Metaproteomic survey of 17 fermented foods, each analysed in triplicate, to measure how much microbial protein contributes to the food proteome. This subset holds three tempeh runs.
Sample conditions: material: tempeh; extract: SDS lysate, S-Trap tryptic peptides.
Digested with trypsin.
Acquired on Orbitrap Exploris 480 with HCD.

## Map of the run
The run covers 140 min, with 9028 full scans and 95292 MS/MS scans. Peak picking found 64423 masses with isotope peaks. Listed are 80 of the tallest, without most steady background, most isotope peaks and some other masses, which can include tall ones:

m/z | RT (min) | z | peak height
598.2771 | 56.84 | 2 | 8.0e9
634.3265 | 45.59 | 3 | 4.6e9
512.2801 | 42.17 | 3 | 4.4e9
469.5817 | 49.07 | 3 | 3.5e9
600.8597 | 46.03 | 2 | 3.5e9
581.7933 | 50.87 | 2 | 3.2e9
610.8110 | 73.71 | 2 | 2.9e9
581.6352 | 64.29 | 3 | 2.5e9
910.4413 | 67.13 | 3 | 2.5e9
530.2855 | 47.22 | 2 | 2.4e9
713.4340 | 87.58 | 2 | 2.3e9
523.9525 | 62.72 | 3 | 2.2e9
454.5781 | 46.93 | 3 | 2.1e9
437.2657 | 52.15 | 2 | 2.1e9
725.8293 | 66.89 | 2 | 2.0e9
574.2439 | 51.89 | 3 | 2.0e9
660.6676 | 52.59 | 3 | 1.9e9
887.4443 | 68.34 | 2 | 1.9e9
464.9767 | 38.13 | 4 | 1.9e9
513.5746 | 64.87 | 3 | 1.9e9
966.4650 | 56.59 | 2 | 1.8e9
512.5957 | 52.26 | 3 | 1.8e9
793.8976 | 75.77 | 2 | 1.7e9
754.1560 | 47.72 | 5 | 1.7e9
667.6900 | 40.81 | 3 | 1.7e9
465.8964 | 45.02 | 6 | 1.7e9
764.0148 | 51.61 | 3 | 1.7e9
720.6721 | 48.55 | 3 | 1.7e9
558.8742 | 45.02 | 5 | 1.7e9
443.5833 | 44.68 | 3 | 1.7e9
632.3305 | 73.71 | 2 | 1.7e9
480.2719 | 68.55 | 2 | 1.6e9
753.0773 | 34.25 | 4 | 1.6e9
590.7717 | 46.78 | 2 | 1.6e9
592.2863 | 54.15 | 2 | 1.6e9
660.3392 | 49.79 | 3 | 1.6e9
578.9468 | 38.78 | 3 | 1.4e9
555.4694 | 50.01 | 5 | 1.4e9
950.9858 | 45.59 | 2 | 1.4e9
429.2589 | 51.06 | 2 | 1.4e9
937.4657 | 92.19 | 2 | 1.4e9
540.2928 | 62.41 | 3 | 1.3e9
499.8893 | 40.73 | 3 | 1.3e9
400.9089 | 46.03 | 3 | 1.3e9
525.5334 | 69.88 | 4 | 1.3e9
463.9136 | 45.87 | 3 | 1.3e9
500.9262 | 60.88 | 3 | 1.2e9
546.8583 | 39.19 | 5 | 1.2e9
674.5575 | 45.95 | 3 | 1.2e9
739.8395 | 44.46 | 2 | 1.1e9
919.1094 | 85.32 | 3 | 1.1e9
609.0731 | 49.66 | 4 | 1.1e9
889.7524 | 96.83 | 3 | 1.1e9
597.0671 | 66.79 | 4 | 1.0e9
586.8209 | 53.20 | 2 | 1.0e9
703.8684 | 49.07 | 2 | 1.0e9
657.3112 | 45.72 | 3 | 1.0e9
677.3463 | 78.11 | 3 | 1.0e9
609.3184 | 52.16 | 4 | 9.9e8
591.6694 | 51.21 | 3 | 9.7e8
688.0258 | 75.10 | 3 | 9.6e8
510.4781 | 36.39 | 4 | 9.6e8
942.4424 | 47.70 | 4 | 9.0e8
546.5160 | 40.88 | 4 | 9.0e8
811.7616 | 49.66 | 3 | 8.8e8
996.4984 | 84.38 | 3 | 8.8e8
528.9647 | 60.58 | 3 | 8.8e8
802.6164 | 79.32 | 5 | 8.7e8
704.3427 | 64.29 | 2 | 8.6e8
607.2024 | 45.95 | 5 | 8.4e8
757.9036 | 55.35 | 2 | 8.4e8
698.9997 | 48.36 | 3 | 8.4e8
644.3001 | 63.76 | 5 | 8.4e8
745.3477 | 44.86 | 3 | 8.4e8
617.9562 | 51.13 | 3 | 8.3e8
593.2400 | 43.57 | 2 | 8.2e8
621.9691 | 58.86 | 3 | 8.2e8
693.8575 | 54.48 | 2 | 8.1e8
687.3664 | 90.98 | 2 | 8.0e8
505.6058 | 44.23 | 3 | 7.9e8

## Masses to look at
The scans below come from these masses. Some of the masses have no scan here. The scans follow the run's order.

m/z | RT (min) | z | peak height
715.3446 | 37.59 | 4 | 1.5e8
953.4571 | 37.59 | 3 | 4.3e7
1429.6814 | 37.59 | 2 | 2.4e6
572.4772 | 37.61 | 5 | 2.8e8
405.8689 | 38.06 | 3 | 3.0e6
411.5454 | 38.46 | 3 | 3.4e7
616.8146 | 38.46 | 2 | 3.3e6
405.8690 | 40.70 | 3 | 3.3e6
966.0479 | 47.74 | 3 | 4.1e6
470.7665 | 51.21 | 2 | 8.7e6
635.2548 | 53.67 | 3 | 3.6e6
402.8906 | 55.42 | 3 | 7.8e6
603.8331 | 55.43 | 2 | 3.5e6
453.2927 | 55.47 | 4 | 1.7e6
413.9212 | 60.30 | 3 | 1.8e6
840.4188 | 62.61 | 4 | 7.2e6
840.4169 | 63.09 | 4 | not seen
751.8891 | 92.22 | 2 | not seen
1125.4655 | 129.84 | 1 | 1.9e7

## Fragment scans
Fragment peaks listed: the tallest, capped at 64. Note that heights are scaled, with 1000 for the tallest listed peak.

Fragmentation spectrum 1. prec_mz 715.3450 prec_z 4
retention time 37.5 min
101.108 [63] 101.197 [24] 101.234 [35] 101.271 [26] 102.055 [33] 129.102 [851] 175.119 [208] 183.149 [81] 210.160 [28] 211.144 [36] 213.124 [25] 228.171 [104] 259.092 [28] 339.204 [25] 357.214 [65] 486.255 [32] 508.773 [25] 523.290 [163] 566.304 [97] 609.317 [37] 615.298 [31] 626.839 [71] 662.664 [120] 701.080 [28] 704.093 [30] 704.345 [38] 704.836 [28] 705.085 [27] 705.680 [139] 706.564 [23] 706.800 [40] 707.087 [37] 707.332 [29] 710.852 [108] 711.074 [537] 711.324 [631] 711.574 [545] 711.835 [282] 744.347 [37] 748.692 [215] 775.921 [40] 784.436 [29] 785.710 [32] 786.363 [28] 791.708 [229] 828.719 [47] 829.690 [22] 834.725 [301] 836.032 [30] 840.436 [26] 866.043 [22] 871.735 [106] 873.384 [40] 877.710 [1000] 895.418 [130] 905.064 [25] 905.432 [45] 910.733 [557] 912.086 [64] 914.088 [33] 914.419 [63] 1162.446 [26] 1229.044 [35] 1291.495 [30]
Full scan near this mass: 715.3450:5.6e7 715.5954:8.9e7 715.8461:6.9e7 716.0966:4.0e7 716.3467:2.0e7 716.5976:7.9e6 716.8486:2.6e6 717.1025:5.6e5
Peak assignments: 834.725 [y20+++] | 791.708 [y19+++] | 748.692 [y18+++] | 175.119 [y1+] | 523.290 [y13+++] | 705.680 [y17+++] | 895.418 [b22+++] | 662.664 [y16+++] | 228.171 [b2+] | 566.304 [y14+++] | 626.839 [y10-NH3++] | 357.214 [b3+] | 101.108 [a1+] | 873.384 [b7+] | 775.921 [y13-NH3++] | 609.317 [y15+++] | 744.347 [b6+] | 211.144 [b2-NH3+] | 102.055 [imm E] | 486.255 [b4+] | 615.298 [b5+] | 1291.495 [b10+] | 784.436 [y13++] | 210.160 [b2-H2O+] | 1162.446 [b9+] | 840.436 [y14-NH3++] | 339.204 [b3-H2O+] | 508.773 [y8++]
Plausible peptides:
1. KVEEEEEC(cam)EEGQIPRPRPQHPER: 99%

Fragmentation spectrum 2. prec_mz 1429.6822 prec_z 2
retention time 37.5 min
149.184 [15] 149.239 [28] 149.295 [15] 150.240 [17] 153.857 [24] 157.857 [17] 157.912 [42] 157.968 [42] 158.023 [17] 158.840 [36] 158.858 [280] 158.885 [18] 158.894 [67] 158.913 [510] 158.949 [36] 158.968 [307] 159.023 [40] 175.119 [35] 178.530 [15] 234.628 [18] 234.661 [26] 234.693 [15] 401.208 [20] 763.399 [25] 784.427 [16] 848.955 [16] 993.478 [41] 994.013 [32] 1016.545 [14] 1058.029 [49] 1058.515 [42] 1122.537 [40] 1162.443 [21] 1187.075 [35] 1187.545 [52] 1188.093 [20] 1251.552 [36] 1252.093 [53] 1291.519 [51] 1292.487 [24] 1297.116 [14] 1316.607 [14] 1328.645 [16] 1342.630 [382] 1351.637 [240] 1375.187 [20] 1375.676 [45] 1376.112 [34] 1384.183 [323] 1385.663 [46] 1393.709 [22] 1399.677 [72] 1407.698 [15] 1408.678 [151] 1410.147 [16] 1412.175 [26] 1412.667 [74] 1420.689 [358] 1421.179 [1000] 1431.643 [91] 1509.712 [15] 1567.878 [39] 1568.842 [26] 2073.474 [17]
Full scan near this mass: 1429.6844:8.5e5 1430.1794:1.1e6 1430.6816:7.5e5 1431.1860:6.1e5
Same neutral mass as scan 1, at another charge and at about the same time. Shared peaks include that scan's b9+, b10+, y1+ and y13++.
Peak assignments: 1421.179 [parent-NH3++] | 1342.630 [b22++] | 1420.689 [parent-H2O++] | 1291.519 [b10+] | 1058.029 [y17++] | 993.478 [y16++] | 1122.537 [y18++] | 1567.878 [y13+] | 1251.552 [y20++] | 1187.075 [y19++] | 175.119 [y1+] | 763.399 [y6+] | 1162.443 [b9+] | 401.208 [y3+] | 784.427 [y13++] | 848.955 [y14++] | 1016.545 [y8+]
Plausible peptides:
1. KVEEEEEC(cam)EEGQIPRPRPQHPER: 99%

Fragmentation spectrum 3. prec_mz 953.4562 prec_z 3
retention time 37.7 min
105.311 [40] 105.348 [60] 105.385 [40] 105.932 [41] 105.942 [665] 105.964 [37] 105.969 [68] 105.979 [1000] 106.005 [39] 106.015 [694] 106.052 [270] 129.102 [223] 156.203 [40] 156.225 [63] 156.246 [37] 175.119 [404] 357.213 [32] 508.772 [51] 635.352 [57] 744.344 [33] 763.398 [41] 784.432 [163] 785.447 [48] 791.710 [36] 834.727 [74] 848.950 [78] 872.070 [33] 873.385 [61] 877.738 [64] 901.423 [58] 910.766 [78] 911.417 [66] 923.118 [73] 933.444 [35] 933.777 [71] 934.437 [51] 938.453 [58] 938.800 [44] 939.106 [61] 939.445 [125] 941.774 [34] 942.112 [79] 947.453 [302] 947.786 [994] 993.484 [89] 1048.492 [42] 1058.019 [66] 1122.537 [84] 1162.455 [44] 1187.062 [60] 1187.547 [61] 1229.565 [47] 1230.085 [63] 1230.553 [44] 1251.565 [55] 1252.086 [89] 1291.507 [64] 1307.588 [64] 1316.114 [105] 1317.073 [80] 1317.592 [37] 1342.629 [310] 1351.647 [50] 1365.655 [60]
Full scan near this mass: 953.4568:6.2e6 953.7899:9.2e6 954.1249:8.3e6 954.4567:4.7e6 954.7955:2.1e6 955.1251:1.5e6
The same neutral mass as scan 2, in a different charge state and at about the same time. Shared peaks include that scan's y6+, y13++, y14++, y16++, y17++, y18++, y19++ and y20++.
Peak assignments: 947.786 [parent-NH3+++] | 175.119 [y1+] | 1342.629 [b22++] | 947.453 [parent-H2O+++] | 784.432 [y13++] | 1316.114 [y21++] | 993.484 [y16++] | 1122.537 [y18++] | 848.950 [y14++] | 834.727 [y20+++] | 1058.019 [y17++] | 1307.588 [y21-NH3++] | 1291.507 [b10+] | 877.738 [y21+++] | 873.385 [b7+] | 1187.062 [y19++] | 1365.655 [y22++] | 635.352 [y10++] | 1251.565 [y20++] | 508.772 [y8++] | 1229.565 [b20++] | 1162.455 [b9+] | 1048.492 [b17++] | 763.398 [y6+] | 744.344 [b6+] | 357.213 [b3+]
Plausible peptides:
1. KVEEEEEC(cam)EEGQIPRPRPQHPER: 99%

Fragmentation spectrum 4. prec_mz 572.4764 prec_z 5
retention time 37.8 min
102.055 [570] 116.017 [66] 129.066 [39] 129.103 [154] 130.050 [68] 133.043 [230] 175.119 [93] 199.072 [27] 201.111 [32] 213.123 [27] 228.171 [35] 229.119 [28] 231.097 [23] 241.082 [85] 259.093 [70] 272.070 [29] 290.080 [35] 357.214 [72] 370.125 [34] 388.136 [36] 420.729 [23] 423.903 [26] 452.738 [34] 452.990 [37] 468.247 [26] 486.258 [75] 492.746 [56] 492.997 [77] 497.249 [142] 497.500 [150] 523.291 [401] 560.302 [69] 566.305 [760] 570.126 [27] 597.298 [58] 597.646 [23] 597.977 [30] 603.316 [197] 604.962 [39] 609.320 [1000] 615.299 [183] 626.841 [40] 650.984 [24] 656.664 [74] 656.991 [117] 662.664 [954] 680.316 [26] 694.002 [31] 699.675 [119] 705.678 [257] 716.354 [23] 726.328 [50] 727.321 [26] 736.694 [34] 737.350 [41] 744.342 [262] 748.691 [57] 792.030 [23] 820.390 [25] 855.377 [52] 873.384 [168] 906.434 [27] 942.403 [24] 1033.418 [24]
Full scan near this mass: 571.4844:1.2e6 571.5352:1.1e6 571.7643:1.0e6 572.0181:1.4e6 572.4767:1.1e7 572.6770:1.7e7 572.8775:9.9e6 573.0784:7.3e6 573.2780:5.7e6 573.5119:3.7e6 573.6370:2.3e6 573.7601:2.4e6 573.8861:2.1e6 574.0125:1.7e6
Same neutral mass as scan 3, at another charge and at about the same time. The peaks in common include scan 3's b3+, b6+, b7+ and y1+.
Peak assignments: 609.320 [y15+++] | 662.664 [y16+++] | 566.305 [y14+++] | 102.055 [imm E] | 523.291 [y13+++] | 744.342 [b6+] | 705.678 [y17+++] | 133.043 [imm C(cam)] | 615.299 [b5+] | 873.384 [b7+] | 175.119 [y1+] | 241.082 [int(EE-H2O)] | 486.258 [b4+] | 357.214 [b3+] | 259.093 [int(EE)] | 748.691 [y18+++] | 855.377 [b7-H2O+] | 726.328 [b6-H2O+] | 626.841 [y10-NH3++] | 388.136 [int(EEE)] | 290.080 [int(EC(cam))] | 228.171 [b2+] | 370.125 [int(EEE-H2O)] | 201.111 [y3++] | 272.070 [int(EC(cam)-H2O)] | 229.119 [int(VE)] | 423.903 [y10+++] | 468.247 [b4-H2O+] | 727.321 [b6-NH3+] | 1033.418 [b8+] | 231.097 [int(EE-CO)]
Plausible peptides:
1. KVEEEEEC(cam)EEGQIPRPRPQHPER: 99%

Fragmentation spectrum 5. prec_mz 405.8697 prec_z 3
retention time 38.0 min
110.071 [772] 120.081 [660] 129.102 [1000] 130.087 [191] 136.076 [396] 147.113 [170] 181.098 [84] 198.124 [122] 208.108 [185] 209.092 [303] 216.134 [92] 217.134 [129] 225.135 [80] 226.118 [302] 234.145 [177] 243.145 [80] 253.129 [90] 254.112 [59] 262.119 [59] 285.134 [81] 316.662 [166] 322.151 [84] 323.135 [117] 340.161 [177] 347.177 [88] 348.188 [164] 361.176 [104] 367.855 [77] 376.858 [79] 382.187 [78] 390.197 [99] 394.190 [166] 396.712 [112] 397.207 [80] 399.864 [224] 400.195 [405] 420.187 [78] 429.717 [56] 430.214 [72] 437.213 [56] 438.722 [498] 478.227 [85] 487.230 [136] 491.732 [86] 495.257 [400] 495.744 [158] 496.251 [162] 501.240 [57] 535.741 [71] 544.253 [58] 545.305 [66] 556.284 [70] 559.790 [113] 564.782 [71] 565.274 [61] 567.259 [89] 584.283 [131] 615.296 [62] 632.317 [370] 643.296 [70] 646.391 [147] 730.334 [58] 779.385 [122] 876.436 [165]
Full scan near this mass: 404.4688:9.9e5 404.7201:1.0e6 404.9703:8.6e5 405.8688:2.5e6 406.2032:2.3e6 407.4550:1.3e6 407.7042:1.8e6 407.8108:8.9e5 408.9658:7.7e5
Peak assignments: 129.102 [y1-H2O+] | 110.071 [imm H] | 120.081 [imm F] | 438.722 [y7++] | 400.195 [parent-NH3+++] | 495.257 [y4+] | 632.317 [y5+] | 209.092 [b2-NH3+] | 226.118 [b2+] | 399.864 [parent-H2O+++] | 130.087 [y1-NH3+] | 208.108 [b2-H2O+] | 340.161 [b3+] | 234.145 [y2+] | 147.113 [y1+] | 316.662 [y5++] | 876.436 [y7+] | 348.188 [y3+] | 495.744 [y8++] | 487.230 [y8-NH3++] | 584.283 [b5+] | 779.385 [y6+] | 198.124 [a2+] | 323.135 [b3-NH3+] | 559.790 [y9++] | 361.176 [b6++] | 390.197 [y6++] | 216.134 [y2-H2O+] | 567.259 [b5-NH3+] | 491.732 [b8++] | 478.227 [y4-NH3+] | 322.151 [b3-H2O+] | 285.134 [int(FH)] | 243.145 [int(KN)] | 420.187 [b4-NH3+] | 382.187 [int(PFH)] | 556.284 [a5+] | 643.296 [int(PFHFN)] | 262.119 [int(FN)] | 730.334 [int(PFHFNS)] | 429.717 [y7-H2O++] | 437.213 [b4+]
Plausible peptides:
1. N(-nh3)KNPFHFNSK: 65%
2. NKN(-nh3)PFHFNSK: 10%
3. another sequence or form: 25%
Too few site-determining ions to place the modification firmly.

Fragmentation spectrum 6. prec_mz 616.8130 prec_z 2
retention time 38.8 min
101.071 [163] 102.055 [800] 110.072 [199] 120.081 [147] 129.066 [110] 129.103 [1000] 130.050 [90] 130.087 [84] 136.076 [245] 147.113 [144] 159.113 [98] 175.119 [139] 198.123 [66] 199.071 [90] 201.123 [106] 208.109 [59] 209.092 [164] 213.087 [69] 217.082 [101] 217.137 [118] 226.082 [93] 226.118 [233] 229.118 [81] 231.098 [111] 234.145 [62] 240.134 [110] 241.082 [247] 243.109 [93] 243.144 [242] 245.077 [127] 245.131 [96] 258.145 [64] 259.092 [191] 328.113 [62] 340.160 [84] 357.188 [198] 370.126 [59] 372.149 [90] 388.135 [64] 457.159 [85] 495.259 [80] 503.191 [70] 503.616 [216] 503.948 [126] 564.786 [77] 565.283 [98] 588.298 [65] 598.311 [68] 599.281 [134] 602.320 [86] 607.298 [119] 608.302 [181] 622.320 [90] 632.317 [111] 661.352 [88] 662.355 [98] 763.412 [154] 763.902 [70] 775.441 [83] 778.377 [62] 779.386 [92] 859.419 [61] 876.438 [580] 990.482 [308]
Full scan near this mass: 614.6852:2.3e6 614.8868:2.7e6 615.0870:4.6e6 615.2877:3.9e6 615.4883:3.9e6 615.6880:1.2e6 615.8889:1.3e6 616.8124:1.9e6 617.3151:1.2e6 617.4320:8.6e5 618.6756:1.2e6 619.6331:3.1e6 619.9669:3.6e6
Peak assignments: 129.103 [y1-H2O+] | 876.438 [y7+] | 990.482 [y8+] | 243.144 [b2+] | 226.118 [b2-NH3+] | 110.072 [imm H] | 357.188 [b3+] | 608.302 [parent-NH3++] | 120.081 [imm F] | 147.113 [y1+] | 632.317 [y5+] | 779.386 [y6+] | 130.087 [y1-NH3+] | 340.160 [b3-NH3+] | 495.259 [y4+] | 234.145 [y2+] | 859.419 [y7-NH3+]
Plausible peptides:
1. NKNPFHFNSK: 99%

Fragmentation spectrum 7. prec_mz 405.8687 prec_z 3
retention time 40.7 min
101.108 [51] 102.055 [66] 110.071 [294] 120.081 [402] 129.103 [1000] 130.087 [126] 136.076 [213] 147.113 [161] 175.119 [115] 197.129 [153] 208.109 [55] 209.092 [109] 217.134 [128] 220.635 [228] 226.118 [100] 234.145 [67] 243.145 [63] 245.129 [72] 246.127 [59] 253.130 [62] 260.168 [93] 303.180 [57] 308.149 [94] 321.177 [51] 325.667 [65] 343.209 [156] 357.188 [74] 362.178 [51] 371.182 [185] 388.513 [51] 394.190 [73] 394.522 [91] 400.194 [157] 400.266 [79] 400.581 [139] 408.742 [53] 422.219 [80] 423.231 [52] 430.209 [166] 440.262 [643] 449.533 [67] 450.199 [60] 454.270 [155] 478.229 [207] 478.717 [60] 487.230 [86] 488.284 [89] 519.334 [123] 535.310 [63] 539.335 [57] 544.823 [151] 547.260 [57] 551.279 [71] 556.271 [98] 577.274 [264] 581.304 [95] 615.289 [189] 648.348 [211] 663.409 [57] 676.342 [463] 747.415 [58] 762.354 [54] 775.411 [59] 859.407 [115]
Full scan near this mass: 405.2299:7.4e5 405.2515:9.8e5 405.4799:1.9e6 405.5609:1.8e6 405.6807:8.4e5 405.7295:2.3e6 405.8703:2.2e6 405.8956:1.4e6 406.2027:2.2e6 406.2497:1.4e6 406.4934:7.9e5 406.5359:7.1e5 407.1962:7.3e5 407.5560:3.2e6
Compared with scan 6, the neutral mass is about 17.03 Da lighter. Recurring here: that scan's b2+, b3+, y1+ and y2+. Shifted by that mass: scan 6's y4+ to 478.229, y5+ to 615.289, y6+ to 762.354, y7+ to 859.407.
Peak assignments: 129.103 [y1-H2O+] | 120.081 [imm F] | 110.071 [imm H] | 478.229 [y4+] | 615.289 [y5+] | 430.209 [y7++] | 147.113 [y1+] | 400.194 [parent-NH3+++] | 130.087 [y1-NH3+] | 859.407 [y7+] | 226.118 [b2-NH3+] | 308.149 [y5++] | 487.230 [y8++] | 357.188 [b3+] | 551.279 [y9++] | 234.145 [y2+] | 243.145 [b2+] | 478.717 [y8-NH3++] | 762.354 [y6+] | 101.108 [imm K]
Plausible peptides:
1. NKNPFHFN(-nh3)SK: 75%
2. another sequence or form: 25%

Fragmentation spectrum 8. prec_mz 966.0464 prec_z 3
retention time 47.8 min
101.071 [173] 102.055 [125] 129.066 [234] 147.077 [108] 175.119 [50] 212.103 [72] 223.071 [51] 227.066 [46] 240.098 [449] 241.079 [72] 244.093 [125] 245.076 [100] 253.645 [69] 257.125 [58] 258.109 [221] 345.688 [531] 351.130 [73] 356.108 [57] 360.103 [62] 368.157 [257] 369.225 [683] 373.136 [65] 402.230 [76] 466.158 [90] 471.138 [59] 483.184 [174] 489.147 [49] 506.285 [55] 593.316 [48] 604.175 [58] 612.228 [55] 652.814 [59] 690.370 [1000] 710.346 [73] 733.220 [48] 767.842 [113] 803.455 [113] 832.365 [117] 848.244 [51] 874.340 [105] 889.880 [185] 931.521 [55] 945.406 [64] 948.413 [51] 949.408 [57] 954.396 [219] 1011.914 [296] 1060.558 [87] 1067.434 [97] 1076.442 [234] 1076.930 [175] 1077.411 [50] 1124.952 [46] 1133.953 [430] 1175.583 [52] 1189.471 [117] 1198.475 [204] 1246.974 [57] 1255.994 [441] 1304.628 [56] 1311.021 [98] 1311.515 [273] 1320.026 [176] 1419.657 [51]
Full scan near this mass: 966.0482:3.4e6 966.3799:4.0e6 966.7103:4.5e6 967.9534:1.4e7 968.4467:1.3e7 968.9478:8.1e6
Peak assignments: 690.370 [y6+] | 369.225 [y3+] | 345.688 [y6++] | 240.098 [b2-H2O+] | 1255.994 [y21++] | 1133.953 [y19++] | 1011.914 [y17++] | 1311.515 [y22-NH3++] | 368.157 [b3-H2O+] | 1076.442 [y18++] | 258.109 [b2+] | 954.396 [y16++] | 1198.475 [y20++] | 889.880 [y15++] | 1320.026 [y22++] | 483.184 [b4-H2O+] | 101.071 [imm Q] | 244.093 [int(QD)] | 102.055 [a1+] | 1189.471 [y20-H2O++] | 832.365 [y14++] | 803.455 [y7+] | 767.842 [y13++] | 245.076 [int(DE)] | 1311.021 [y22-H2O++] | 1067.434 [y18-H2O++] | 1060.558 [y9+] | 402.230 [y7++] | 241.079 [b2-NH3+] | 253.645 [y4++] | 373.136 [int(QDE)] | 945.406 [y16-H2O++] | 360.103 [int(DED)] | 652.814 [y11++] | 257.125 [int(QQ)] | 1246.974 [y21-H2O++] | 1304.628 [y11+] | 612.228 [b5-H2O+] | 506.285 [y4+] | 931.521 [y8+] | 1175.583 [y10+] | 1419.657 [y12+] | 175.119 [y1+] | 489.147 [int(DEDE)] | 593.316 [y5+] | 1124.952 [y19-H2O++] | 227.066 [int(DE-H2O)]
Plausible peptides:
1. EQQDEDEDEDEDDEDEQIPSHPPR: 99%

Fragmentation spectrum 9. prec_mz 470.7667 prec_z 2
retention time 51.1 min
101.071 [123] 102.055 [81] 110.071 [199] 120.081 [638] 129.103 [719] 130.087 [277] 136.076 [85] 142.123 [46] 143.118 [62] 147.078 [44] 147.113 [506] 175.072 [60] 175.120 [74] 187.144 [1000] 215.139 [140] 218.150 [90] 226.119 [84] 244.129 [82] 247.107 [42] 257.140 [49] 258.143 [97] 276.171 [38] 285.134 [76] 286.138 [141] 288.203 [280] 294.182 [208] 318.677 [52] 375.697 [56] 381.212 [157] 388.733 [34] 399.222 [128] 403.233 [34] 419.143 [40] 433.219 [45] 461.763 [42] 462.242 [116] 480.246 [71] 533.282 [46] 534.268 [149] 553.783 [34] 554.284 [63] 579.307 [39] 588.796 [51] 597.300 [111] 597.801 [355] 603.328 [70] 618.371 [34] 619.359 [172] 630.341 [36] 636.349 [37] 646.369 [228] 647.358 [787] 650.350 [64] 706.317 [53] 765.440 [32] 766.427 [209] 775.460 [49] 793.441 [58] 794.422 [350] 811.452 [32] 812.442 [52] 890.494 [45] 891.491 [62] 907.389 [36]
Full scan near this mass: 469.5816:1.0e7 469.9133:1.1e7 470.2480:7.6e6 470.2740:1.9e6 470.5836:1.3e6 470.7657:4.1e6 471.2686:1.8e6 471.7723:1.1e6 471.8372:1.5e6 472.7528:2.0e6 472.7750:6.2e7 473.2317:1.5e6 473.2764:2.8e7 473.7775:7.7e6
Peak assignments: 647.358 [b5+] | 129.103 [y1-H2O+] | 120.081 [imm F] | 147.113 [y1+] | 794.422 [b6+] | 130.087 [y1-NH3+] | 766.427 [a6+] | 294.182 [y2+] | 619.359 [a5+] | 534.268 [b4+] | 102.055 [imm E] | 433.219 [b3+] | 461.763 [parent-H2O++] | 276.171 [y2-H2O+]
Plausible peptides:
1. RFETLFK: 90%

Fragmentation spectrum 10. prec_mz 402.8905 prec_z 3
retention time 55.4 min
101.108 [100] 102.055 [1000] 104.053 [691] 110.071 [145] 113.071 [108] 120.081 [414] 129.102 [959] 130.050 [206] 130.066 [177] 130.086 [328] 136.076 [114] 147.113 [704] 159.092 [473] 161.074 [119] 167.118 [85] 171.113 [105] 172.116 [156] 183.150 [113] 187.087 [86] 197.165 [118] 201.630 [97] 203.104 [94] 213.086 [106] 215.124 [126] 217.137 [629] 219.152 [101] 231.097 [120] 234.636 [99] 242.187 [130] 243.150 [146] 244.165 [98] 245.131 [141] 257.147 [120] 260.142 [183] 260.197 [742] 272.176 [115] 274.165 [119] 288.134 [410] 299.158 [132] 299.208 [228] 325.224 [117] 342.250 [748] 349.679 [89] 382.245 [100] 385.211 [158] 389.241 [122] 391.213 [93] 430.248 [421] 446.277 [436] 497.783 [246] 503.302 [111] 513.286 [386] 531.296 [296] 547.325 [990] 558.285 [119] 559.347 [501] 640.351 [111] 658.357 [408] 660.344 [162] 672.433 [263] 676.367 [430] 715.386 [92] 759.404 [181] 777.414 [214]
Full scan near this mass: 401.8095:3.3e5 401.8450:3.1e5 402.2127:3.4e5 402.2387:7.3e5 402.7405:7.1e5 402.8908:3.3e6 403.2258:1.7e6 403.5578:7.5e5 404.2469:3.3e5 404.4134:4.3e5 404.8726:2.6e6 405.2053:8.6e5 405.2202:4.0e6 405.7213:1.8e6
Peak assignments: 102.055 [imm E] | 547.325 [y4+] | 129.102 [y1-H2O+] | 260.197 [y2+] | 147.113 [y1+] | 104.053 [imm M] | 159.092 [imm W] | 446.277 [y3+] | 676.367 [y5+] | 430.248 [b4+] | 288.134 [int(TW)] | 658.357 [y5-H2O+] | 513.286 [b5-H2O+] | 130.086 [y1-NH3+] | 531.296 [b5+] | 299.208 [b3+] | 777.414 [y6+] | 260.142 [int(TW-CO)] | 759.404 [y6-H2O+] | 660.344 [b6+] | 242.187 [b2+] | 231.097 [int(TE)] | 257.147 [b5-H2O++] | 274.165 [y4++] | 503.302 [a5+] | 213.086 [int(TE-H2O)] | 171.113 [int(IG)] | 101.108 [a1+] | 203.104 [int(TE-CO)]
Plausible peptides:
1. KIGMTETWLK: 99%

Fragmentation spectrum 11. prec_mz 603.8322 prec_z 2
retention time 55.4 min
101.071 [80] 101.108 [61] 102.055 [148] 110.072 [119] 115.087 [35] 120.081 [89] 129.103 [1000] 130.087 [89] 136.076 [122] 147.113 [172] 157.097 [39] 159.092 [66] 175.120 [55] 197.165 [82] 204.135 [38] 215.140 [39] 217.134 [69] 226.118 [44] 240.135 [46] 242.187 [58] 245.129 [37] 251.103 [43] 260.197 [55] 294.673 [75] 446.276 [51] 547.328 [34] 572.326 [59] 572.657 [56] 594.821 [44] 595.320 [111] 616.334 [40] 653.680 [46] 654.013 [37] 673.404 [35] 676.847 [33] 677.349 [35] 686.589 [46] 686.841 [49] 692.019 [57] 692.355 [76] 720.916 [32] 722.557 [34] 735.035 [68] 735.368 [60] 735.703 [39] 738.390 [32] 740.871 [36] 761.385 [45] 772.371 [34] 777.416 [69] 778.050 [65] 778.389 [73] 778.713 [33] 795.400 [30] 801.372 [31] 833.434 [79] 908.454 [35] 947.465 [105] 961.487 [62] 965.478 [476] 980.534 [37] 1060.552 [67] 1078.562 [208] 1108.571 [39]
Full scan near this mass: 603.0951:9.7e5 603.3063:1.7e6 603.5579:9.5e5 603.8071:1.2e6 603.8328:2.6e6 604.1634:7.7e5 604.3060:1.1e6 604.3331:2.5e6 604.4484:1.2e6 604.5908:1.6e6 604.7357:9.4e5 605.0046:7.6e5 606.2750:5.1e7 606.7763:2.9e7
The same neutral mass as scan 10, in a different charge state and at about the same time. The peaks in common include that scan's b2+, y1+, y2+, y3+, y4+ and y6+.
Peak assignments: 129.103 [y1-H2O+] | 965.478 [y8+] | 1078.562 [y9+] | 147.113 [y1+] | 102.055 [imm E] | 595.320 [parent-NH3++] | 947.465 [b8+] | 130.087 [y1-NH3+] | 777.416 [y6+] | 1060.552 [b9+] | 159.092 [imm W] | 101.108 [a1+] | 242.187 [b2+] | 260.197 [y2+] | 446.276 [y3+] | 761.385 [b7+] | 594.821 [parent-H2O++] | 908.454 [y7+] | 547.328 [y4+]
Plausible peptides:
1. KIGMTETWLK: 99%

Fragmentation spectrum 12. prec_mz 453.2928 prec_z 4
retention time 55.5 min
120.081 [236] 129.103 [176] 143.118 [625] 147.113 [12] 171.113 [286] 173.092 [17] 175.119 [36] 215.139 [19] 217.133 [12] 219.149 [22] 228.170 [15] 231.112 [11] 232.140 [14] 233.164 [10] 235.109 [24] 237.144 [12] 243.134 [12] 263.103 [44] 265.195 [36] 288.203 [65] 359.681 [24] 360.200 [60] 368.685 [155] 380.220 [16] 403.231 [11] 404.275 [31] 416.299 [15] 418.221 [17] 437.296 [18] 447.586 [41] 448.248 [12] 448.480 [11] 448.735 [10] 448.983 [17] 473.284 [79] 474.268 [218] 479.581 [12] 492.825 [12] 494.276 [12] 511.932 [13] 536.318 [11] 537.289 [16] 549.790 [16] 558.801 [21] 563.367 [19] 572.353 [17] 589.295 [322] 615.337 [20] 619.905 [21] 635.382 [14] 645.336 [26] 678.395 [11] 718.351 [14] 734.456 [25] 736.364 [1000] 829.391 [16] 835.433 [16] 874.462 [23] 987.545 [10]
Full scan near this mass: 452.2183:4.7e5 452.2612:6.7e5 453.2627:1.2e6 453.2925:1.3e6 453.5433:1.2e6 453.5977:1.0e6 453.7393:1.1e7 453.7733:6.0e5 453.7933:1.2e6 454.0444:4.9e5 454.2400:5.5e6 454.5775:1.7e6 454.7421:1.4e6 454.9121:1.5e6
Peak assignments: 120.081 [imm F] | 473.284 [y4+] | 360.200 [y3+] | 175.119 [y1+] | 619.905 [b11++] | 563.367 [b10++] | 572.353 [y5+] | 228.170 [b2+] | 232.140 [y2+] | 237.144 [y4++]
Plausible peptides:
1. VKFLKPNKAVIVLQGR: 90%
Apparently also in the isolation window: KLEIDDDLKLR (3+, m/z 453.26): 288.203 [y2+] | 416.299 [y3+] | 829.391 [b7+] | 874.462 [y7+] | 987.545 [y8+]

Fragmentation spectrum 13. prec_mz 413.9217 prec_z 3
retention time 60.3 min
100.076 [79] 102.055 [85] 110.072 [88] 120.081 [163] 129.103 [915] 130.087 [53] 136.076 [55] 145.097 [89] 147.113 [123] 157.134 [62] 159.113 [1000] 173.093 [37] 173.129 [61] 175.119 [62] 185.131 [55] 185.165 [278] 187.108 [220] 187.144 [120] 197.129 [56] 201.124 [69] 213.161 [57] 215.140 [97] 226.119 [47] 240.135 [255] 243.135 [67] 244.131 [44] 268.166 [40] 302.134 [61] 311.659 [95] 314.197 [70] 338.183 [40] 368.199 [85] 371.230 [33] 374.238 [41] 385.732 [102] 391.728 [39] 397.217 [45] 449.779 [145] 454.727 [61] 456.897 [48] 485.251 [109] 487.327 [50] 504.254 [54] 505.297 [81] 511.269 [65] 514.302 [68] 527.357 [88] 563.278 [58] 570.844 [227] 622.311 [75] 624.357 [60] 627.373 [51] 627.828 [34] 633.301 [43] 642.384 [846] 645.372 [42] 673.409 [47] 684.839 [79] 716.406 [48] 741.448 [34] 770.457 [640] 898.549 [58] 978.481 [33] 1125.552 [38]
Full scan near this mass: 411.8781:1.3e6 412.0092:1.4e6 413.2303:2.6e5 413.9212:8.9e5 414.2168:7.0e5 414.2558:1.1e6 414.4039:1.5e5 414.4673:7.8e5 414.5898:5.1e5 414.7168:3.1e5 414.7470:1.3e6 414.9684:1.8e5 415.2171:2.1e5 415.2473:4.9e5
Peak assignments: 129.103 [y1-H2O+] | 770.457 [y6+] | 185.165 [a2+] | 570.844 [y9++] | 449.779 [y7++] | 147.113 [y1+] | 385.732 [y6++] | 102.055 [imm E] | 505.297 [y8-H2O++] | 514.302 [y8++] | 511.269 [int(PWLN)] | 898.549 [y7+] | 213.161 [b2+] | 130.087 [y1-NH3+] | 487.327 [y4+] | 673.409 [y5+] | 374.238 [y3+] | 371.230 [int(LEK)]
Plausible peptides:
1. VLEKPWLNIK: 99%
Apparently also in the isolation window: ATIDKFQDIHFYR (4+, m/z 414.22): 173.093 [b2+] | 175.119 [y1+] | 338.183 [y2+] | 485.251 [y3+] | 622.311 [y4+] | 978.481 [y7+] | 1125.552 [y8+]

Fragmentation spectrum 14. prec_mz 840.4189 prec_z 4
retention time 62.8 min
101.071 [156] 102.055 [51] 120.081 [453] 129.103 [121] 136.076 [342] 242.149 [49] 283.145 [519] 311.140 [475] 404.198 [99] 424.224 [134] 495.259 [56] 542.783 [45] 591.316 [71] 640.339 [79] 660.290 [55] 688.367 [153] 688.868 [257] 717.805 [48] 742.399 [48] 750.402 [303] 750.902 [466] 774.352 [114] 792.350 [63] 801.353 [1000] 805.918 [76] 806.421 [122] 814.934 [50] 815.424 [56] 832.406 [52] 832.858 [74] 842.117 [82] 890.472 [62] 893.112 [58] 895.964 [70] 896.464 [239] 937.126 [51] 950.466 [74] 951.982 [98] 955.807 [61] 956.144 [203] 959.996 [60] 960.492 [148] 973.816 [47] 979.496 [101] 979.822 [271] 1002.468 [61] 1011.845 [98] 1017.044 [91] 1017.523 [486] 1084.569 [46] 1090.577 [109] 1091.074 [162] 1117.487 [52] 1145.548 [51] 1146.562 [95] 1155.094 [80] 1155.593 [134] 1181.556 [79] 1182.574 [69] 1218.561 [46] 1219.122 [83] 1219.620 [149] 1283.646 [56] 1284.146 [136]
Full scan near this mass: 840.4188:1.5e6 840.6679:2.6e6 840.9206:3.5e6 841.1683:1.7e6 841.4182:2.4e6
Peak assignments: 283.145 [a2+] | 311.140 [b2+] | 750.902 [y14++ 13C] | 120.081 [imm F] | 136.076 [imm Y] | 750.402 [y14++] | 101.071 [imm Q] | 424.224 [b3+] | 806.421 [y15-NH3++ 13C] | 129.103 [y1-H2O+] | 805.918 [y15-NH3++] | 895.964 [y16++] | 890.472 [y9+] | 959.996 [y17++] | 495.259 [b4+] | 102.055 [imm E] | 242.149 [int(LAG)]
Plausible peptides:
1. FYLAGNQEQEFLQYQPQKQQGGTQSQKGK: 90%

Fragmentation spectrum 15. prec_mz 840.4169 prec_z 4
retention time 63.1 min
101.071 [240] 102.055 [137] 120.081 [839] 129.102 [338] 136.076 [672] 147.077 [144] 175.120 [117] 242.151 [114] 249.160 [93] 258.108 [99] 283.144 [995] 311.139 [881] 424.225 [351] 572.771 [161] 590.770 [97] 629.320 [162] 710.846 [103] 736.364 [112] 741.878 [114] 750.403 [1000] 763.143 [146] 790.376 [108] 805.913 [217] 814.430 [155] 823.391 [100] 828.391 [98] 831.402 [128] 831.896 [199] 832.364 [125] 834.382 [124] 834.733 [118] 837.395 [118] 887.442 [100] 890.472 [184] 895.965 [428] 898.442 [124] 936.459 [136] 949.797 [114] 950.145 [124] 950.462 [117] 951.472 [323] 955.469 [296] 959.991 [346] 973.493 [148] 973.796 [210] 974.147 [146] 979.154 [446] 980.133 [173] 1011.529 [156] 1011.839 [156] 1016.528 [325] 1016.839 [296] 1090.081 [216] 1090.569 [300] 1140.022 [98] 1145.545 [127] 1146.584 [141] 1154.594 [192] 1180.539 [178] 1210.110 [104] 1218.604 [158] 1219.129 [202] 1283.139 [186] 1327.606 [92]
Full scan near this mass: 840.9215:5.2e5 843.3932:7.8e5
The same precursor as scan 14 and at about the same time. The peaks in common include scan 14's b2+, b3+, y9+, y14++, y16++ and y17++.
Peak assignments: 750.403 [y14++] | 283.144 [a2+] | 311.139 [b2+] | 120.081 [imm F] | 136.076 [imm Y] | 979.154 [y26+++] | 895.965 [y16++] | 424.225 [b3+] | 959.991 [y17++] | 129.102 [y1-H2O+] | 1016.528 [y18++] | 951.472 [y17-NH3++] | 1016.839 [y27+++] | 955.469 [y25+++] | 101.071 [imm Q] | 805.913 [y15-NH3++] | 1090.081 [y19++] | 1154.594 [y20++] | 1283.139 [y22++] | 890.472 [y9+] | 1180.539 [b10+] | 629.320 [y12-NH3++] | 1218.604 [y21++] | 814.430 [y15++] | 1146.584 [y11+] | 102.055 [imm E] | 936.459 [y24+++] | 898.442 [y23+++] | 242.151 [int(LQ)] | 741.878 [y14-NH3++] | 1210.110 [y21-NH3++] | 887.442 [y16-NH3++] | 258.108 [int(QE)] | 1327.606 [b11+]
Plausible peptides:
1. FYLAGNQEQEFLQYQPQKQQGGTQSQKGK: 99%

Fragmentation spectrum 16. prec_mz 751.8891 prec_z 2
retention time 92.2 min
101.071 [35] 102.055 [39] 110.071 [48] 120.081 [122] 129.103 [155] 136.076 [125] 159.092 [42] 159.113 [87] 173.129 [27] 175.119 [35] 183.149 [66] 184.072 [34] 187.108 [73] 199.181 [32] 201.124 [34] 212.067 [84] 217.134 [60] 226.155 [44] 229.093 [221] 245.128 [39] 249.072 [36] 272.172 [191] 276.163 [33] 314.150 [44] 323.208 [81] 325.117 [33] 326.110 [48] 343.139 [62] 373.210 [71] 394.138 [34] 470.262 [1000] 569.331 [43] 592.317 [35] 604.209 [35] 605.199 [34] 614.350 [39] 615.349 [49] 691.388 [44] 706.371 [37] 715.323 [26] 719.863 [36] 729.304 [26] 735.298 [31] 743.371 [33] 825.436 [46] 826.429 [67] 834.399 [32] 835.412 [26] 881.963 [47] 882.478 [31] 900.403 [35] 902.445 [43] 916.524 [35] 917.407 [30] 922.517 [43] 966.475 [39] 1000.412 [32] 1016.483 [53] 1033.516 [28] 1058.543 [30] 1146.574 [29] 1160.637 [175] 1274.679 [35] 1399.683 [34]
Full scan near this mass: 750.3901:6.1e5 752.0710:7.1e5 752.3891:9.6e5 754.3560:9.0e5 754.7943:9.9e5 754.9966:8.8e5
Peak assignments: 470.262 [y4+] | 229.093 [b2+] | 1160.637 [y10+] | 120.081 [imm F] | 212.067 [b2-NH3+] | 323.208 [int(PPK)] | 373.210 [y3+] | 343.139 [b3+] | 217.134 [int(PF-CO)] | 1016.483 [b9-NH3+] | 326.110 [b3-NH3+] | 226.155 [int(PK)] | 691.388 [int(PFSFLV)] | 569.331 [y5+] | 102.055 [imm E] | 245.128 [int(PF)] | 592.317 [int(PFSFL)] | 1274.679 [y11+] | 916.524 [y8+] | 743.371 [parent-NH3++] | 917.407 [b8-NH3+] | 1033.516 [b9+]
Plausible peptides:
1. NNNPFSFLVPPKE: 99%

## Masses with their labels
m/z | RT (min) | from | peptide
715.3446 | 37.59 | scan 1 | KVEEEEEC(cam)EEGQIPRPRPQHPER
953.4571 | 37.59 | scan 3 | KVEEEEEC(cam)EEGQIPRPRPQHPER
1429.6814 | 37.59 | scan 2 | KVEEEEEC(cam)EEGQIPRPRPQHPER
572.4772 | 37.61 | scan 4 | KVEEEEEC(cam)EEGQIPRPRPQHPER
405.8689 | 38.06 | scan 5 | N(-nh3)KNPFHFNSK (uncertain)
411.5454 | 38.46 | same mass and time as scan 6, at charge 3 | NKNPFHFNSK
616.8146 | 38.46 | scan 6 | NKNPFHFNSK
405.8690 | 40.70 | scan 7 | NKNPFHFN(-nh3)SK (uncertain)
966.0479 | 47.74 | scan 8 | EQQDEDEDEDEDDEDEQIPSHPPR
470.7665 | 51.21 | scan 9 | RFETLFK
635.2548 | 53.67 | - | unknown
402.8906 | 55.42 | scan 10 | KIGMTETWLK
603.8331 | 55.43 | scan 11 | KIGMTETWLK
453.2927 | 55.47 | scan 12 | VKFLKPNKAVIVLQGR
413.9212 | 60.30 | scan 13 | VLEKPWLNIK
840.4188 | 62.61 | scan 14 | FYLAGNQEQEFLQYQPQKQQGGTQSQKGK
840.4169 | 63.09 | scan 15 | FYLAGNQEQEFLQYQPQKQQGGTQSQKGK
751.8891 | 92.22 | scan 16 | NNNPFSFLVPPKE
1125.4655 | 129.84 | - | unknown